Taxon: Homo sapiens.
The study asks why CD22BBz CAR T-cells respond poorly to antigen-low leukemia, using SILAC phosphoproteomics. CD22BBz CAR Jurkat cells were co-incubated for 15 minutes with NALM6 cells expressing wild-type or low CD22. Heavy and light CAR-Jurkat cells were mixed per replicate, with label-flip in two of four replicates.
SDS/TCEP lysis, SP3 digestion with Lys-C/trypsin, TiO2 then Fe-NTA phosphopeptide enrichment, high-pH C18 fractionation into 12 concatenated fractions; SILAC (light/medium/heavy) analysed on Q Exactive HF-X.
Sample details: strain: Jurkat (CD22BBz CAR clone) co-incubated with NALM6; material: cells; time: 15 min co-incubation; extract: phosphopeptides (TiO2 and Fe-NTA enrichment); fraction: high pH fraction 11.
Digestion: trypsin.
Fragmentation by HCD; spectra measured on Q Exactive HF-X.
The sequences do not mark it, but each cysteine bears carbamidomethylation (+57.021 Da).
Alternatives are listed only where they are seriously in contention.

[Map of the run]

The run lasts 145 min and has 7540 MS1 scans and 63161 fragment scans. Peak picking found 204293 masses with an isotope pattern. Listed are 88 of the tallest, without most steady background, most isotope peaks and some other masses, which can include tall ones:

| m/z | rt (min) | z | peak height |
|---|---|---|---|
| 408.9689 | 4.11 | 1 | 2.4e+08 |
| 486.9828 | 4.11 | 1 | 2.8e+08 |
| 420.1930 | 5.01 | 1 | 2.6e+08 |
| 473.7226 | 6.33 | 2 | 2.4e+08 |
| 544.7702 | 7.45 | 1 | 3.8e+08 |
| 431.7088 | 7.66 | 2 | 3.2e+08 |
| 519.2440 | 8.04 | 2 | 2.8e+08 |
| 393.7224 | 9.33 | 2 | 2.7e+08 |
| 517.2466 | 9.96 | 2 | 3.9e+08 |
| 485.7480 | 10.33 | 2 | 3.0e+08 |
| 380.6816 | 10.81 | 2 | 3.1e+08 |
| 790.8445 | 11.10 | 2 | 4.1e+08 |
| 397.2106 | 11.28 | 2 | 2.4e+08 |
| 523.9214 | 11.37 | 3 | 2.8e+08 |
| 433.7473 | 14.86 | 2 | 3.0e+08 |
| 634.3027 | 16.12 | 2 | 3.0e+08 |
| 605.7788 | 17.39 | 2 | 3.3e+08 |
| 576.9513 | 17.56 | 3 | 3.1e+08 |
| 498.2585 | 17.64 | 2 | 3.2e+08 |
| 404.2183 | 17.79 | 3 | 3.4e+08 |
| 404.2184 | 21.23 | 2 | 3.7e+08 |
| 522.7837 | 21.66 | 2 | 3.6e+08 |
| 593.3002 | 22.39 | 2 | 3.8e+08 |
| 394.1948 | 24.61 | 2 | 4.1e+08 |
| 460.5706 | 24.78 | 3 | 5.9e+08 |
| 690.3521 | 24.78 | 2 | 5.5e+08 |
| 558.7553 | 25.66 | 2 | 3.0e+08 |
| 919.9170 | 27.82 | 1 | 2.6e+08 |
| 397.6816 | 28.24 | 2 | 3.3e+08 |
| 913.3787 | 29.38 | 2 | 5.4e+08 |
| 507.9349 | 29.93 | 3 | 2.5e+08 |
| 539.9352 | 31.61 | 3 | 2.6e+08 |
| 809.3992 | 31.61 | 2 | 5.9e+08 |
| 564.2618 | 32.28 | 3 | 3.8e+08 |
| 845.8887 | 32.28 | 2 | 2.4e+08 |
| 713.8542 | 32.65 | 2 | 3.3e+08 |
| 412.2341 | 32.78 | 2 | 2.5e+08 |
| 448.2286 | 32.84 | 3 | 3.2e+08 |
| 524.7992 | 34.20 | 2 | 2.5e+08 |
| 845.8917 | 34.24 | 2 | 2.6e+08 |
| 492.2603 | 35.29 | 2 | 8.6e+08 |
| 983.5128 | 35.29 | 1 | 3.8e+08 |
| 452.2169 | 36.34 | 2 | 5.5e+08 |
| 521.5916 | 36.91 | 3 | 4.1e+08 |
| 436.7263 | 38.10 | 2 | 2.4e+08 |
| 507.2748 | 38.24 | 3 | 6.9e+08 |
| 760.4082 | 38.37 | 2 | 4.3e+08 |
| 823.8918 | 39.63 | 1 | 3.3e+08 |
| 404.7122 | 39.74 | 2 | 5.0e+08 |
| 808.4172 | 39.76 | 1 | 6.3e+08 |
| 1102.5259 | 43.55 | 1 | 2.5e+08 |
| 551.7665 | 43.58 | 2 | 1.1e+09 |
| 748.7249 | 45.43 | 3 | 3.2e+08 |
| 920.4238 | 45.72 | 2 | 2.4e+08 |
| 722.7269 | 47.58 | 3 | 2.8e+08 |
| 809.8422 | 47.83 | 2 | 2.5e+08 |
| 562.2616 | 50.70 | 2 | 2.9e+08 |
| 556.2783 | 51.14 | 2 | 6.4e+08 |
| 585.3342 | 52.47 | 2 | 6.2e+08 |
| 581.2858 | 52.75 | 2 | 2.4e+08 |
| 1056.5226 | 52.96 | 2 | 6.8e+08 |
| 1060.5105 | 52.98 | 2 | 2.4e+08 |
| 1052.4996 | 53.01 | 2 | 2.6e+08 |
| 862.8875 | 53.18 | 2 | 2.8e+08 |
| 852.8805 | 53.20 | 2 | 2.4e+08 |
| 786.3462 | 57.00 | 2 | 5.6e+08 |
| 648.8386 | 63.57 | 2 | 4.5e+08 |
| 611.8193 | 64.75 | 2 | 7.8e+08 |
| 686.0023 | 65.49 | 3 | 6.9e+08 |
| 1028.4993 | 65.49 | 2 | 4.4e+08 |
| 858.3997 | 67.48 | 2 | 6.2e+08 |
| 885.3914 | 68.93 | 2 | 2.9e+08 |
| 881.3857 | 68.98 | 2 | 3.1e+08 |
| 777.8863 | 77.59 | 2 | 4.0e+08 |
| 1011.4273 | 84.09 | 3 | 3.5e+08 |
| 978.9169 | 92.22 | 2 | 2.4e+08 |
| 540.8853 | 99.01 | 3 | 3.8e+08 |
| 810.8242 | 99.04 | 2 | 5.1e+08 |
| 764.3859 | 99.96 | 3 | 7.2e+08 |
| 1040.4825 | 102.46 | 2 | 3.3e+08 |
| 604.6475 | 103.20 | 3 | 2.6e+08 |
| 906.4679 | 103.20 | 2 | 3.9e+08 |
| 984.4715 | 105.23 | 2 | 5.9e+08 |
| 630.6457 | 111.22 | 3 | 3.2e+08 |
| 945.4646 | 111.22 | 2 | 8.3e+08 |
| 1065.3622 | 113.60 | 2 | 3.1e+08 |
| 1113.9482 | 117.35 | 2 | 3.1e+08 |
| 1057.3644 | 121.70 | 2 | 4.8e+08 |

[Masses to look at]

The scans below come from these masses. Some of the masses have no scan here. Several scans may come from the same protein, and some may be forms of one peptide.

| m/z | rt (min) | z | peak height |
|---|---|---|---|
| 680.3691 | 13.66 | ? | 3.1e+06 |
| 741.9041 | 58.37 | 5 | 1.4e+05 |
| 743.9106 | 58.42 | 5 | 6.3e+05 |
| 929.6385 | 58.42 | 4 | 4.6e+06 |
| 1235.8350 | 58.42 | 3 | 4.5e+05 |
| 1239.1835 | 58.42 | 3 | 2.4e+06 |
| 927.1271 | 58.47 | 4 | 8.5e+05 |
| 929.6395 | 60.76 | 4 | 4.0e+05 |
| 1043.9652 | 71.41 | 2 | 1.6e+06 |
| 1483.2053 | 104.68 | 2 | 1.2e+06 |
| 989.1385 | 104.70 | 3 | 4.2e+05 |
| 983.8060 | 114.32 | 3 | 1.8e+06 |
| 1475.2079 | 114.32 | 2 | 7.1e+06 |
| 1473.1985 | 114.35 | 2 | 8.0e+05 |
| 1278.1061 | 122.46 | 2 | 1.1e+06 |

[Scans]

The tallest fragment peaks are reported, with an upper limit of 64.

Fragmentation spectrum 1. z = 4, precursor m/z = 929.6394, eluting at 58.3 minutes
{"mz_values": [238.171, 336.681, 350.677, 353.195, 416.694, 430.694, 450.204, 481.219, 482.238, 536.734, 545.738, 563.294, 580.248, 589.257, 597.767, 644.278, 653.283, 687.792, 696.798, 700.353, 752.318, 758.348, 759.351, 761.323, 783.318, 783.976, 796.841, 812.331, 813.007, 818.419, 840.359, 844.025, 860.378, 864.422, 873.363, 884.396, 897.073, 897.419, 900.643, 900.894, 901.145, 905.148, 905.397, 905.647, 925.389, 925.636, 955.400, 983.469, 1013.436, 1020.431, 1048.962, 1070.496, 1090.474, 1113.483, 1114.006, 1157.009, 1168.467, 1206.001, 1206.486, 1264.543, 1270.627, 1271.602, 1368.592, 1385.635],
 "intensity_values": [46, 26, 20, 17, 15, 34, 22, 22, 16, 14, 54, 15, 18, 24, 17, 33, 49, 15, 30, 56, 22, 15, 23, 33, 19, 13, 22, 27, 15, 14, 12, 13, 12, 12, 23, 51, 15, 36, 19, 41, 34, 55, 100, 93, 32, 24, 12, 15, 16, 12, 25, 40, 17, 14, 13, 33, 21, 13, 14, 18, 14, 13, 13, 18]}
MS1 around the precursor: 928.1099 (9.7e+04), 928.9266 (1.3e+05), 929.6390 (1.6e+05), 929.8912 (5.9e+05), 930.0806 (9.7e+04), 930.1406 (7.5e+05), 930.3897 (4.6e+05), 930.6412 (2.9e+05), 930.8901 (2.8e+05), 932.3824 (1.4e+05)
Top hit: GDR[Label:13C(6)]DLHCTESQSEASTEEGHDSLSVGS[Phospho]FEEDSK[Label:2H(4)] [98%]
From: E3 ubiquitin-protein ligase HECTD1 (HECTD1, Q9ULT8)
Annotated peaks: y2 238.171; b6++ 350.677; y3 353.195; b7++ 430.694; b4 450.204; b8++ 481.219; y4 482.238; b9-H2O++ 536.734; b9++ 545.738; b5 563.294; b10-H2O++ 580.248; b10++ 589.257; b11-H2O++ 644.278; b11++ 653.283; b12-H2O++ 687.792; b12++ 696.798; b6 700.353; b13-H2O++ 752.318; y6 758.348; b13++ 761.323; b21+++ 783.318; b14++ 796.841; b22+++ 812.331; b15++ 840.359; b7 860.378; y8-H3PO4 884.396; parent-H3PO4++++ 905.148; parent-H3PO4++++ iso1 905.397; parent-H3PO4++++ iso2 905.647; parent-NH3++++ 925.389; parent-NH3++++ iso1 925.636; b17++ 955.400; y9-H3PO4 983.469; y19-H3PO4++ 1013.436; y20-H3PO4++ 1048.962; y10-H3PO4 1070.496; b9 1090.474; y21-H3PO4++ 1113.483; y22-H3PO4++ 1157.009; y10 1168.467; y22++ 1206.001; y11-NH3 1264.543; y12-H3PO4 1270.627; y12 1368.592; y13-H3PO4 1385.635

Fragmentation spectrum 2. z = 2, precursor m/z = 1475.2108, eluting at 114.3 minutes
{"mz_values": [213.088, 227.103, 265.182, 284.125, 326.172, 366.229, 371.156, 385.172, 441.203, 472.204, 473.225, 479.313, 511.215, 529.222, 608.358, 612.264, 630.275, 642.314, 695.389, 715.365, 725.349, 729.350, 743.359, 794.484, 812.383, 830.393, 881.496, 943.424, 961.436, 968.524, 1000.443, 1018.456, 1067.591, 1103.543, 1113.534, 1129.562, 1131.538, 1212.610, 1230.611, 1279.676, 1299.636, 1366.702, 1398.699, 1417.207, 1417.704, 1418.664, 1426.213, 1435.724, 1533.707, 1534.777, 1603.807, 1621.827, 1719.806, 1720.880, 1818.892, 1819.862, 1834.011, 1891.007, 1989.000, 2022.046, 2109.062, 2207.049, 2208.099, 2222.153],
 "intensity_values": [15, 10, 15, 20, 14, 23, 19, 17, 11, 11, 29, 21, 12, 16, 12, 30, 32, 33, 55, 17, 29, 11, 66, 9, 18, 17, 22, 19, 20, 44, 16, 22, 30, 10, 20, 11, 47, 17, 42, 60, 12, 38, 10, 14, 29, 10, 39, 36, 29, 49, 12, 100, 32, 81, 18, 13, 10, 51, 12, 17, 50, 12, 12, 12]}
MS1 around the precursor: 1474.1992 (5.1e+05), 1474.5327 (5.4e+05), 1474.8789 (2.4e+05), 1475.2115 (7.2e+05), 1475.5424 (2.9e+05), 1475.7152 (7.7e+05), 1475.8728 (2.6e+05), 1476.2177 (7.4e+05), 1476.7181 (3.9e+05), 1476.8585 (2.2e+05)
Top hit: TPGESSAISMGIVSVS[Phospho]SPDVSSVSELTNK[Label:2H(4)] [60%]; else TPGESSAISMGIVSVSS[Phospho]PDVSSVSELTNK[Label:2H(4)] [35%]
Too few site-determining ions to place the modification firmly.
From: E3 ubiquitin-protein ligase HECTD1 (HECTD1, Q9ULT8)
Annotated peaks (first sequence): int PD 213.088; y2 265.182; int PGE 284.125; y3 366.229; int PGES 371.156; b4 385.172; b5 472.204; y4 479.313; y5 608.358; b7-H2O 612.264; b7 630.275; y6 695.389; a8 715.365; b8-H2O 725.349; b8 743.359; b9-H2O 812.383; b9 830.393; y8 881.496; b10-H2O 943.424; b10 961.436; y9 968.524; b11-H2O 1000.443; b11 1018.456; y10 1067.591; a12 1103.543; b12-H2O 1113.534; b12 1131.538; b13-H2O 1212.610; b13 1230.611; y12 1279.676; b14-H2O 1299.636; y13 1366.702; b15-H2O 1398.699; parent-H3PO4++ 1426.213; y14-H3PO4 1435.724; y14 1533.707; y16-H3PO4 1621.827; y16 1719.806; y17-H3PO4 1720.880; y17 1818.892; y19-H3PO4 1891.007; y19 1989.000; y20-H3PO4 2022.046; y21-H3PO4 2109.062; y21 2207.049; y22-H3PO4 2222.153

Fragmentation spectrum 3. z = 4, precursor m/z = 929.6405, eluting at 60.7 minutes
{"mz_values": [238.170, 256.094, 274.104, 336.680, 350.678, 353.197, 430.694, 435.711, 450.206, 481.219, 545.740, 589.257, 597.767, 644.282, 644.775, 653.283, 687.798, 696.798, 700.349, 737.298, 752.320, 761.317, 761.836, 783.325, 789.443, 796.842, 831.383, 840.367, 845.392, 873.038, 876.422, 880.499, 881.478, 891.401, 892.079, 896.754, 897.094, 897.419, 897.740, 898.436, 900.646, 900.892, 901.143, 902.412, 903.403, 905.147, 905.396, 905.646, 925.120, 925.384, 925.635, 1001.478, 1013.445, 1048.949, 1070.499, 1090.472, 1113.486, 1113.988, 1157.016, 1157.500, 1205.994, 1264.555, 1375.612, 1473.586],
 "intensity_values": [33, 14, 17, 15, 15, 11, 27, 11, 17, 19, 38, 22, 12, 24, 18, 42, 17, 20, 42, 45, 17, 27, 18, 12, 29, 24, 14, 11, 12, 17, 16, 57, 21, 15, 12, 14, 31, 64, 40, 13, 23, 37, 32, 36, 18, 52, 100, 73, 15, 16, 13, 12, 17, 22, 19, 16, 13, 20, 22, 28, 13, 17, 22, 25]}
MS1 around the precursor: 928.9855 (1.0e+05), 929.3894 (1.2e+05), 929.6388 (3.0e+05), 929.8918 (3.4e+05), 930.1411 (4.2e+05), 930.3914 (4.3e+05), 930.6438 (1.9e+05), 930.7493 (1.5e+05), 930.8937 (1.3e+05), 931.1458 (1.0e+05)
The same precursor as scan 1, but 2 min later. A modification may sit on another residue here, which would move the fragments between the two sites. The peaks in common include scan 1's b12++, b13++, b14++, b15++, b21+++, y2, y3 and y22++.
Top hit: GDR[Label:13C(6)]DLHCTESQSEASTEEGHDSLS[Phospho]VGSFEEDSK[Label:2H(4)] [80%]; else GDR[Label:13C(6)]DLHCTESQSEASTEEGHDS[Phospho]LSVGSFEEDSK[Label:2H(4)] [15%]
Too few site-determining ions to place the modification firmly.
From: E3 ubiquitin-protein ligase HECTD1 (HECTD1, Q9ULT8)
Annotated peaks (first sequence): y2 238.170; b6++ 350.678; y3 353.197; b7++ 430.694; b4 450.206; b8++ 481.219; b9++ 545.740; b10++ 589.257; b11-H2O++ 644.282; b11-NH3++ 644.775; b11++ 653.283; b12-H2O++ 687.798; b12++ 696.798; b6 700.349; b13-H2O++ 752.320; b13++ 761.317; b21+++ 783.325; b14++ 796.842; b15++ 840.367; y7 845.392; y8 902.412; parent-H3PO4++++ 905.147; parent-H3PO4++++ iso1 905.396; parent-H3PO4++++ iso2 905.646; parent-NH3++++ 925.384; parent-NH3++++ iso1 925.635; y9 1001.478; y19-H3PO4++ 1013.445; y10-H3PO4 1070.499; b9 1090.472; y21-H3PO4++ 1113.486; y21-H3PO4++ iso1 1113.988; y22-H3PO4++ 1157.016; y22++ 1205.994; y24-H3PO4++ 1264.555

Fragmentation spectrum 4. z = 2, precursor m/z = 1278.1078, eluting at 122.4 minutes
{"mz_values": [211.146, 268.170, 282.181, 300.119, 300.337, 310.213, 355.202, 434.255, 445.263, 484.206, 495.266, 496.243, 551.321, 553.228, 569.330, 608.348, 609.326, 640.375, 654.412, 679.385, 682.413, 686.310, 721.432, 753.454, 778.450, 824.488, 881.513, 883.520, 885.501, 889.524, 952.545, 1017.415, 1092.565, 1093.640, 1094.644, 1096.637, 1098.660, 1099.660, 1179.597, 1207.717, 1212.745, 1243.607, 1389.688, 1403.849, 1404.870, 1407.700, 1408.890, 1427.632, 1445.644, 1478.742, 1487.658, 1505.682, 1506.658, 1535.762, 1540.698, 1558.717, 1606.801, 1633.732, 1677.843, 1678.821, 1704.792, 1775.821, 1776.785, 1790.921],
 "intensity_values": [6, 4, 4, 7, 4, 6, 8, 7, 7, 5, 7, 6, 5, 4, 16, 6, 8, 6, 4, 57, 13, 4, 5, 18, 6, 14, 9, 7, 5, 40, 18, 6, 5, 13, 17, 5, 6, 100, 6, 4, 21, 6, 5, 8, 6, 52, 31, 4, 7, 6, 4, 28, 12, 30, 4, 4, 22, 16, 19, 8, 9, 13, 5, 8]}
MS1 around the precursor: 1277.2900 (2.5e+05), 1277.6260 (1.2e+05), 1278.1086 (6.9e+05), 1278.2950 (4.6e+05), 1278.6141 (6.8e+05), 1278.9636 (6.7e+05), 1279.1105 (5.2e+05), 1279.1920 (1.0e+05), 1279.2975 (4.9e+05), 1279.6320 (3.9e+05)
Top hit: LSVSS[Phospho]LLAAGAPMSSSAS[Phospho]VPNLSSR[Label:13C(6)] [15%]; else LSVS[Phospho]SLLAAGAPMSSSAS[Phospho]VPNLSSR[Label:13C(6)] [15%]; else LSVSS[Phospho]LLAAGAPMSSS[Phospho]ASVPNLSSR[Label:13C(6)] [10%]; else LSVS[Phospho]SLLAAGAPMSSS[Phospho]ASVPNLSSR[Label:13C(6)] [10%]
Too few site-determining ions to place the modification firmly.
From: E3 ubiquitin-protein ligase HECTD1 (HECTD1, Q9ULT8), if the peptide is right
Annotated peaks (first sequence): y2 268.170; b3-H2O 282.181; y3 355.202; b6-H3PO4 569.330; y6 679.385; b7-H3PO4 682.413; b8-H3PO4 753.454; y7 778.450; b9-H3PO4 824.488; b10-H3PO4 881.513; b11-H3PO4 952.545; y11-H3PO4 1092.565; y12-H3PO4 1179.597; y14-H3PO4 1407.700; y15-H3PO4 1478.742; y14-H2O 1487.658; y14 1505.682; y16-H3PO4 1535.762; y15-H2O 1558.717; y17-H3PO4 1606.801; y16 1633.732; y18-H3PO4 1677.843; y17 1704.792; y18 1775.821; y19-H3PO4 1790.921

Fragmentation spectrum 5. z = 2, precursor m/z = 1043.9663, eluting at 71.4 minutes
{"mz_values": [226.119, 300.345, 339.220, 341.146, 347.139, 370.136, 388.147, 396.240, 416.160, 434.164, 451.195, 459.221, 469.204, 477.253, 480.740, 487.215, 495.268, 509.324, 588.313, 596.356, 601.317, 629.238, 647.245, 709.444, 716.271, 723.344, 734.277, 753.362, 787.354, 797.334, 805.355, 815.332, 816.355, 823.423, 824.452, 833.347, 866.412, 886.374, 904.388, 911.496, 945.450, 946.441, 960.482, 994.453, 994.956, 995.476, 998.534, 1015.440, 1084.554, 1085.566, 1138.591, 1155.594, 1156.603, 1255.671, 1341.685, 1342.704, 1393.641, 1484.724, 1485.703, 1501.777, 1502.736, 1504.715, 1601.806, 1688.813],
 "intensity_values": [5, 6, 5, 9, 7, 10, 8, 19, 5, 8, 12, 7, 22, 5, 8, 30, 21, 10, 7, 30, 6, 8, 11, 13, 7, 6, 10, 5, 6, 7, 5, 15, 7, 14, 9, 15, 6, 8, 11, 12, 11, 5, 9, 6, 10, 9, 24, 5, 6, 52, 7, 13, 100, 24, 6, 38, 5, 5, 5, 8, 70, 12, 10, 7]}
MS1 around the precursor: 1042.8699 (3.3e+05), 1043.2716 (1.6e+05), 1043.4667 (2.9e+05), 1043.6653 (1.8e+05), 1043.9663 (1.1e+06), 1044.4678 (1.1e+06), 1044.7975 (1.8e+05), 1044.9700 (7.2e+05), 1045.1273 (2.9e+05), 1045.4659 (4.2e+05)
Top hit: GSSS[Phospho]SVCSVASSSDISLGSTK[Label:2H(4)] [35%]; else GSS[Phospho]SSVCSVASSSDISLGSTK[Label:2H(4)] [30%]; else GS[Phospho]SSSVCSVASSSDISLGSTK[Label:2H(4)] [15%]; else GSSSS[Phospho]VCSVASSSDISLGSTK[Label:2H(4)] [10%]
Too few site-determining ions to place the modification firmly.
From: E3 ubiquitin-protein ligase HECTD1 (HECTD1, Q9ULT8)
Annotated peaks (first sequence): y3 339.220; int SVC 347.139; b5-H3PO4 388.147; y4 396.240; b6-H3PO4 487.215; y5 509.324; y6 596.356; b7-H3PO4 647.245; y7 709.444; b8-H3PO4 734.277; b9-H3PO4 833.347; b10-H3PO4 904.388; y9 911.496; y10 998.534; y11 1085.566; y12-H2O 1138.591; y12 1156.603; y13 1255.671; y14 1342.704; y15-H2O 1484.724; y15-NH3 1485.703; y15 1502.736; y16 1601.806

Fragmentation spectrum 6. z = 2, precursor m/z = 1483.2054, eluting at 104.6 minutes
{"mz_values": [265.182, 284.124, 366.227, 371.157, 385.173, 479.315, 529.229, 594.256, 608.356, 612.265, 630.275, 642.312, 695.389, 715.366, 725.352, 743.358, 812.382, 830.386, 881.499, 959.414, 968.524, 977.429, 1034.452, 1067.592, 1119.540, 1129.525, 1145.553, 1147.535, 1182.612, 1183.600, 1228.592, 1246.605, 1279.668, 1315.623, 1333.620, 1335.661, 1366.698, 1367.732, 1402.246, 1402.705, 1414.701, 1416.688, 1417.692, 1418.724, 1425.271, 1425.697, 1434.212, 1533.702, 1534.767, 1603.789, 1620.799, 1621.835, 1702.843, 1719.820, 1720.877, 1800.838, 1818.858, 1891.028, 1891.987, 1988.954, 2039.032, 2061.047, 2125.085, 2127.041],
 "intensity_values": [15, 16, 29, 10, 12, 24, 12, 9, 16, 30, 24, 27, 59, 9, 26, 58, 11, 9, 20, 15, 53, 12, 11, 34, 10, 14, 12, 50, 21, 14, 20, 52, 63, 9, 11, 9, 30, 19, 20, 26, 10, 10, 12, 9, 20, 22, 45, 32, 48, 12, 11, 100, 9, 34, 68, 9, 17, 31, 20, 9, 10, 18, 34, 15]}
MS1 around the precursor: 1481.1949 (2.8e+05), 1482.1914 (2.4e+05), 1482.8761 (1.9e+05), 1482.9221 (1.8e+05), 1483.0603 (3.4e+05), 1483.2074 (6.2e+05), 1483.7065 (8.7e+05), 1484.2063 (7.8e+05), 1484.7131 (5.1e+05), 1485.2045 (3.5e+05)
Top hit: TPGESSAISM[Oxidation]GIVSVS[Phospho]SPDVSSVSELTNK[Label:2H(4)] [80%]; else TPGESSAISM[Oxidation]GIVSVSS[Phospho]PDVSSVSELTNK[Label:2H(4)] [15%]
Too few site-determining ions to place the modification firmly.
From: E3 ubiquitin-protein ligase HECTD1 (HECTD1, Q9ULT8)
Annotated peaks (first sequence): y2 265.182; int PGE 284.124; y3 366.227; int PGES 371.157; b4 385.173; y4 479.315; int PGESSA 529.229; y5 608.356; b7-H2O 612.265; b7 630.275; y6 695.389; a8 715.366; b8-H2O 725.352; b8 743.358; b9-H2O 812.382; b9 830.386; y8 881.499; b10-H2O 959.414; y9 968.524; b10 977.429; b11 1034.452; y10 1067.592; a12 1119.540; b12-H2O 1129.525; b12 1147.535; y11 1182.612; b13-H2O 1228.592; b13 1246.605; y12 1279.668; b14-H2O 1315.623; b14 1333.620; y13 1366.698; b15-H2O 1414.701; parent-H3PO4++ 1434.212; y14 1533.702; y16-H3PO4 1621.835; y16 1719.820; y17-H3PO4 1720.877; b19-H3PO4 1800.838; y17 1818.858; y19-H3PO4 1891.028; y19 1988.954; y21-H3PO4 2125.085

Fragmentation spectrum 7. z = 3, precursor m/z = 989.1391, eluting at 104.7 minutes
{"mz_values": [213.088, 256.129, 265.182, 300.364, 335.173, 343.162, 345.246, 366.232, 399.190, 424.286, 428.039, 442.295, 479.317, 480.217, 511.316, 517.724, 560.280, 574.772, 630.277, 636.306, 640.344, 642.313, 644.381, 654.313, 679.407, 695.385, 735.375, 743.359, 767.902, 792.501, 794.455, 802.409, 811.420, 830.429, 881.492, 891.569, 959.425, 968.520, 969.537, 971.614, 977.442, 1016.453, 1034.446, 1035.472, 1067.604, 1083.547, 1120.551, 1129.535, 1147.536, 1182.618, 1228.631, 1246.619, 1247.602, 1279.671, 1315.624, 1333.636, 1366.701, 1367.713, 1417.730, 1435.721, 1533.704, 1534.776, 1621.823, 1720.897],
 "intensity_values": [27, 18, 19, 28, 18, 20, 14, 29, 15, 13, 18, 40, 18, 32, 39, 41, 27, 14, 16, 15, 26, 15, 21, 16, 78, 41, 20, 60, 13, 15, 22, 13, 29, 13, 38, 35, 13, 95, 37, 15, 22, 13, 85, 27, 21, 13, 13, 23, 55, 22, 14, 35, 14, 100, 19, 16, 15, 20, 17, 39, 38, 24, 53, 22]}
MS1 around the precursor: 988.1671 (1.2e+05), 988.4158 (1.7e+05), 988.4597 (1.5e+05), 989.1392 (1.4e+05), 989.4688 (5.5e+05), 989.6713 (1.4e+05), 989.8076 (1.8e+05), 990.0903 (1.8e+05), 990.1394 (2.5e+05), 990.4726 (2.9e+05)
Top hit: TPGESSAISM[Oxidation]GIVSVSS[Phospho]PDVSSVSELTNK[Label:2H(4)] [60%]; else TPGESSAISM[Oxidation]GIVSVS[Phospho]SPDVSSVSELTNK[Label:2H(4)] [40%]
Too few site-determining ions to place the modification firmly.
From: E3 ubiquitin-protein ligase HECTD1 (HECTD1, Q9ULT8)
Annotated peaks (first sequence): int PD 213.088; b3 256.129; y2 265.182; y3 366.232; int PDVS 399.190; y4 479.317; b7 630.277; y12++ 640.344; y6 695.385; b8 743.359; y15-H3PO4++ 767.902; y7 794.455; y16-H3PO4++ 811.420; y8 881.492; b10-H2O 959.425; y9 968.520; b10 977.442; b11-H2O 1016.453; b11 1034.446; y10 1067.604; b12-H2O 1129.535; b12 1147.536; y11 1182.618; b13 1246.619; y24++ 1247.602; y12 1279.671; b14-H2O 1315.624; b14 1333.636; y14-H3PO4 1435.721; y14 1533.704; y15-H3PO4 1534.776; y16-H3PO4 1621.823; y17-H3PO4 1720.897

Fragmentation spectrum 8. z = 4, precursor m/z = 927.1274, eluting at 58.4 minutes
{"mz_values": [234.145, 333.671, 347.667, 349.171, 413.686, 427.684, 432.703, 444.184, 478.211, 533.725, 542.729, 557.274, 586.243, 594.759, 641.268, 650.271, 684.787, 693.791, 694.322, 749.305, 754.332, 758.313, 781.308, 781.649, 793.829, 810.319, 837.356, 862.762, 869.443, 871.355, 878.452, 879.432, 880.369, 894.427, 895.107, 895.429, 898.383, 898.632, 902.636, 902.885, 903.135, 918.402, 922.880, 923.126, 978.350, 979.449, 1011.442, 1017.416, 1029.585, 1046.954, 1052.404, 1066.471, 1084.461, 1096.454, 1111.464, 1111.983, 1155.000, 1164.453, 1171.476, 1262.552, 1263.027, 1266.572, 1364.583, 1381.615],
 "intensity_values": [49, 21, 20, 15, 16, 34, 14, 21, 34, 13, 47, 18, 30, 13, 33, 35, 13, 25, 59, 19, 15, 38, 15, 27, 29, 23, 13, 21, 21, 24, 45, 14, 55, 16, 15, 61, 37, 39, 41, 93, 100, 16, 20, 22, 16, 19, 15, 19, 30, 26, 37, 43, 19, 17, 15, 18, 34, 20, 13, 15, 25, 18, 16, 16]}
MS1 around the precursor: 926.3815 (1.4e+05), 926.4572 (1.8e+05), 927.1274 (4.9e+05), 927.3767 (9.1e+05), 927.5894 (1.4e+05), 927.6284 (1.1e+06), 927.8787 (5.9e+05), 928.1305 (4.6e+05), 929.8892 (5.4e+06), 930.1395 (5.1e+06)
Top hit: GDRDLHCTESQSEASTEEGHDSLSVGS[Phospho]FEEDSK [85%]; else GDRDLHCTESQSEASTEEGHDSLS[Phospho]VGSFEEDSK [10%]
Too few site-determining ions to place the modification firmly.
From: E3 ubiquitin-protein ligase HECTD1 (HECTD1, Q9ULT8)
Annotated peaks (first sequence): y2 234.145; b6++ 347.667; y3 349.171; b7++ 427.684; b4 444.184; y4 478.211; b9-H2O++ 533.725; b9++ 542.729; b5 557.274; b10++ 586.243; b11-H2O++ 641.268; b11++ 650.271; b12-H2O++ 684.787; b12++ 693.791; b6 694.322; b13-H2O++ 749.305; y6 754.332; b13++ 758.313; b21+++ 781.308; b21+++ iso1 781.649; b14++ 793.829; b22+++ 810.319; b15++ 837.356; y8-H3PO4 880.369; parent-H3PO4++++ 902.636; parent-H3PO4++++ iso1 902.885; parent-H3PO4++++ iso2 903.135; parent-NH3++++ 922.880; parent-NH3++++ iso1 923.126; y8 978.350; y9-H3PO4 979.449; y19-H3PO4++ 1011.442; y20-H3PO4++ 1046.954; y10-H3PO4 1066.471; b9 1084.461; y21-H3PO4++ 1111.464; y22-H3PO4++ 1155.000; y10 1164.453; b10 1171.476; y24-H3PO4++ 1262.552; b23-NH3++ 1263.027; y12-H3PO4 1266.572; y12 1364.583; y13-H3PO4 1381.615

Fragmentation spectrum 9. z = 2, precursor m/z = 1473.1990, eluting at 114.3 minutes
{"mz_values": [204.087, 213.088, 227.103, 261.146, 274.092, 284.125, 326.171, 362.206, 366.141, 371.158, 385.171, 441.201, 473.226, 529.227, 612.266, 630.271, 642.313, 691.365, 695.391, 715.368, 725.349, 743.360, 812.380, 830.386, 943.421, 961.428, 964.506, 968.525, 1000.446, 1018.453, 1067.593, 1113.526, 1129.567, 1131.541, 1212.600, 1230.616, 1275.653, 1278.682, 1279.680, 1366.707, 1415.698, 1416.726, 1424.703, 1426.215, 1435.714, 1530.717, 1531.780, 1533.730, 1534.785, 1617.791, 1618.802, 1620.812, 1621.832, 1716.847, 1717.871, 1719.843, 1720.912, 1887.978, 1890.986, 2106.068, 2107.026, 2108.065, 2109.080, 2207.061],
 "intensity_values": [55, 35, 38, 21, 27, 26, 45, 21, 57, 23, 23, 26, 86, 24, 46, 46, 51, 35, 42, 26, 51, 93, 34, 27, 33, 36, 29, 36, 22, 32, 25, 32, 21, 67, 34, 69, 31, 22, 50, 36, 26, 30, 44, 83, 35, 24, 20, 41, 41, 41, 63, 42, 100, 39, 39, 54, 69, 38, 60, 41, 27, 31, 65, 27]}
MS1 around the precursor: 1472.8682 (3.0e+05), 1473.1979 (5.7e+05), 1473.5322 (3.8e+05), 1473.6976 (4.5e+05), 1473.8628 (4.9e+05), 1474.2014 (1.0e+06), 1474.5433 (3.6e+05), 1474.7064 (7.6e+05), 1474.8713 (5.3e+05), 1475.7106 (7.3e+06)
Top hit: TPGESSAISMGIVSVSS[Phospho]PDVSSVSELTNK [70%]; else TPGESSAISMGIVSVS[Phospho]SPDVSSVSELTNK [15%]
Too few site-determining ions to place the modification firmly.
From: E3 ubiquitin-protein ligase HECTD1 (HECTD1, Q9ULT8)
Annotated peaks (first sequence): int PGE 284.125; y3 362.206; int PGES 371.158; b4 385.171; int PGESSA 529.227; b7-H2O 612.266; b7 630.271; y6 691.365; a8 715.368; b8-H2O 725.349; b8 743.360; b9-H2O 812.380; b9 830.386; b10-H2O 943.421; b10 961.428; y9 964.506; b11-H2O 1000.446; b11 1018.453; b12-H2O 1113.526; b12 1131.541; b13-H2O 1212.600; b13 1230.616; y12 1275.653; b15 1416.726; y16-H3PO4 1617.791; y16-H3PO4 iso1 1618.802; y17-H3PO4 1716.847

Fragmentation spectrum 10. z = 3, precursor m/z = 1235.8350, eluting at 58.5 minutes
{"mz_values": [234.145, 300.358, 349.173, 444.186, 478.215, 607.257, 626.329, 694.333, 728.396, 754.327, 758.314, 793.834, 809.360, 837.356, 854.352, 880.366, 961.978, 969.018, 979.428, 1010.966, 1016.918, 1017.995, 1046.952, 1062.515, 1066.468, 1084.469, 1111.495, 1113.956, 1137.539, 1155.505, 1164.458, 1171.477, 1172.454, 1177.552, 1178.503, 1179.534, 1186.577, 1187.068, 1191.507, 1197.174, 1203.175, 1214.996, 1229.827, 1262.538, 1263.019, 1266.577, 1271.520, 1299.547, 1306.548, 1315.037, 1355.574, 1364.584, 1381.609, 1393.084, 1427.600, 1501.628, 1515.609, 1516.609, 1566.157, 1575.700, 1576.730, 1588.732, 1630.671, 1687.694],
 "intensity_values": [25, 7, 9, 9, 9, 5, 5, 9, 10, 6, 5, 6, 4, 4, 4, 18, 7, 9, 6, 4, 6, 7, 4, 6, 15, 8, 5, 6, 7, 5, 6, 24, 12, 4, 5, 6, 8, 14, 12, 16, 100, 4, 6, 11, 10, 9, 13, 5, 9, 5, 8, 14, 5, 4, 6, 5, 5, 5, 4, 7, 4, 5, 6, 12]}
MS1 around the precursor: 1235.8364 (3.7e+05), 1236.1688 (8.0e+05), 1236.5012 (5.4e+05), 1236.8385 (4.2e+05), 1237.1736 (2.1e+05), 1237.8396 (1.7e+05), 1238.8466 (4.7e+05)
Same neutral mass as scan 8, at another charge and at about the same time. The peaks in common include scan 8's b14++, b15++, y2, y3, y4, y6, y10 and y12.
Top hit: GDRDLHCTESQSEASTEEGHDSLSVGS[Phospho]FEEDSK [98%]
From: E3 ubiquitin-protein ligase HECTD1 (HECTD1, Q9ULT8)
Annotated peaks: y2 234.145; y3 349.173; b4 444.186; y4 478.215; y5 607.257; b6 694.333; y6 754.327; b13++ 758.314; b14++ 793.834; b15++ 837.356; b7 854.352; y8-H3PO4 880.366; y9-H3PO4 979.428; b18++ 1016.918; y20-H3PO4++ 1046.952; y10-H3PO4 1066.468; b9 1084.469; b20++ 1113.956; y10 1164.458; b10 1171.477; y11-H3PO4 1179.534; parent-H3PO4+++ 1203.175; b22++ 1214.996; parent-H2O+++ 1229.827; b23-H2O++ 1262.538; b23-NH3++ 1263.019; y12-H3PO4 1266.577; b23++ 1271.520; b11 1299.547; b24-NH3++ 1306.548; b24++ 1315.037; b25-H2O++ 1355.574; y12 1364.584; y13-H3PO4 1381.609; b26++ 1393.084; b27-H3PO4++ 1427.600; b13 1515.609; b13 iso1 1516.609; y15-H3PO4 1575.700; b31-H3PO4++ 1687.694

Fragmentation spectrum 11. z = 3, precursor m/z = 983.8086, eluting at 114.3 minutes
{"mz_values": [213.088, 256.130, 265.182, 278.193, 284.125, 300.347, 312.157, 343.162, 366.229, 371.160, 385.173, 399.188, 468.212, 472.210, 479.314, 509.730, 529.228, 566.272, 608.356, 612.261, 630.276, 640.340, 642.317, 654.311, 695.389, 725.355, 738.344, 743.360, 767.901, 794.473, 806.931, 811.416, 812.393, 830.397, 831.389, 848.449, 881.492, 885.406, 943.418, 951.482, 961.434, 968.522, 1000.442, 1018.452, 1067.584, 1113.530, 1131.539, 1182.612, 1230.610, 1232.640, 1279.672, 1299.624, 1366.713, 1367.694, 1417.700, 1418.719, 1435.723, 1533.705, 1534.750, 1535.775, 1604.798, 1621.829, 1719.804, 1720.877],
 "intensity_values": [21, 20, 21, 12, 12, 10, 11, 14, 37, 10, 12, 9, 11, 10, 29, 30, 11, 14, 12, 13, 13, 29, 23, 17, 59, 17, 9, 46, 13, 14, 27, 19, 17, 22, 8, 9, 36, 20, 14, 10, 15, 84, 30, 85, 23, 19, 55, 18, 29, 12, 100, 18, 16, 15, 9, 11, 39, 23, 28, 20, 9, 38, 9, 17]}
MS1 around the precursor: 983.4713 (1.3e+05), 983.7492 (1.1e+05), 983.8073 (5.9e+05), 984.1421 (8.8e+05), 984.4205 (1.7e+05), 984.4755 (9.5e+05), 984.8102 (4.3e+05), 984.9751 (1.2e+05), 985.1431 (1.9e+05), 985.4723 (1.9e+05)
Top hit: TPGESSAISMGIVSVS[Phospho]SPDVSSVSELTNK[Label:2H(4)] [55%]; else TPGESSAISMGIVSVSS[Phospho]PDVSSVSELTNK[Label:2H(4)] [45%]
Too few site-determining ions to place the modification firmly.
From: E3 ubiquitin-protein ligase HECTD1 (HECTD1, Q9ULT8)
Annotated peaks (first sequence): int PD 213.088; b3 256.130; y2 265.182; int PGE 284.125; int PDV 312.157; y3 366.229; int PGES 371.160; b4 385.173; int SPDV 399.188; b5 472.210; y4 479.314; int PGESSA 529.228; y5 608.356; b7-H2O 612.261; b7 630.276; y12++ 640.340; y6 695.389; b8-H2O 725.355; b8 743.360; y15-H3PO4++ 767.901; y16-H3PO4++ 811.416; b9 830.397; y8 881.492; b10-H2O 943.418; b10 961.434; y9 968.522; b11-H2O 1000.442; b11 1018.452; y10 1067.584; b12-H2O 1113.530; b12 1131.539; y11 1182.612; b13 1230.610; y12 1279.672; b14-H2O 1299.624; y13 1366.713; y14-H3PO4 1435.723; y14 1533.705; y16-H3PO4 1621.829; y16 1719.804

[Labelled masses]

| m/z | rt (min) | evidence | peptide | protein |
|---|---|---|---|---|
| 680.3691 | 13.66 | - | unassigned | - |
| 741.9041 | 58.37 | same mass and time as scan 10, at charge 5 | GDRDLHCTESQSEASTEEGHDSLSVGS[Phospho]FEEDSK | HECTD1 |
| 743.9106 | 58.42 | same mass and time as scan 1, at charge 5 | GDR[Label:13C(6)]DLHCTESQSEASTEEGHDSLSVGS[Phospho]FEEDSK[Label:2H(4)] | HECTD1 |
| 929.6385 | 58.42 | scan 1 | GDR[Label:13C(6)]DLHCTESQSEASTEEGHDSLSVGS[Phospho]FEEDSK[Label:2H(4)] | HECTD1 |
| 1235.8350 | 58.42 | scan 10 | GDRDLHCTESQSEASTEEGHDSLSVGS[Phospho]FEEDSK | HECTD1 |
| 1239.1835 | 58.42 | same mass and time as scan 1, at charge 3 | GDR[Label:13C(6)]DLHCTESQSEASTEEGHDSLSVGS[Phospho]FEEDSK[Label:2H(4)] | HECTD1 |
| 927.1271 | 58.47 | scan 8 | GDRDLHCTESQSEASTEEGHDSLSVGS[Phospho]FEEDSK (site uncertain) | HECTD1 |
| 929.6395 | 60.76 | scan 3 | GDR[Label:13C(6)]DLHCTESQSEASTEEGHDSLS[Phospho]VGSFEEDSK[Label:2H(4)] (site uncertain) | HECTD1 |
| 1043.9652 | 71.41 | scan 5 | GSSS[Phospho]SVCSVASSSDISLGSTK[Label:2H(4)] (site uncertain) | HECTD1 |
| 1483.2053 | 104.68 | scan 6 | TPGESSAISM[Oxidation]GIVSVS[Phospho]SPDVSSVSELTNK[Label:2H(4)] (site uncertain) | HECTD1 |
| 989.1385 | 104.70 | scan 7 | TPGESSAISM[Oxidation]GIVSVSS[Phospho]PDVSSVSELTNK[Label:2H(4)] (site uncertain) | HECTD1 |
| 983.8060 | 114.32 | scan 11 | TPGESSAISMGIVSVS[Phospho]SPDVSSVSELTNK[Label:2H(4)] (site uncertain) | HECTD1 |
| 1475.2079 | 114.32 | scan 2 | TPGESSAISMGIVSVS[Phospho]SPDVSSVSELTNK[Label:2H(4)] (site uncertain) | HECTD1 |
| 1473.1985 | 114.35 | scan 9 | TPGESSAISMGIVSVSS[Phospho]PDVSSVSELTNK (site uncertain) | HECTD1 |
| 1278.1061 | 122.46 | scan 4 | LSVSS[Phospho]LLAAGAPMSSSAS[Phospho]VPNLSSR[Label:13C(6)] (only a guess) | HECTD1, if the peptide is right |

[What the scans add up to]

- Scans 1, 2, 3, 5, 6, 7, 8, 9, 10 and 11: 3 peptides of E3 ubiquitin-protein ligase HECTD1 (HECTD1, Q9ULT8). These scans cover residues 1383-1403, 1472-1500 and 2292-2324 of its 2610 residues. Scan 4 may belong here too.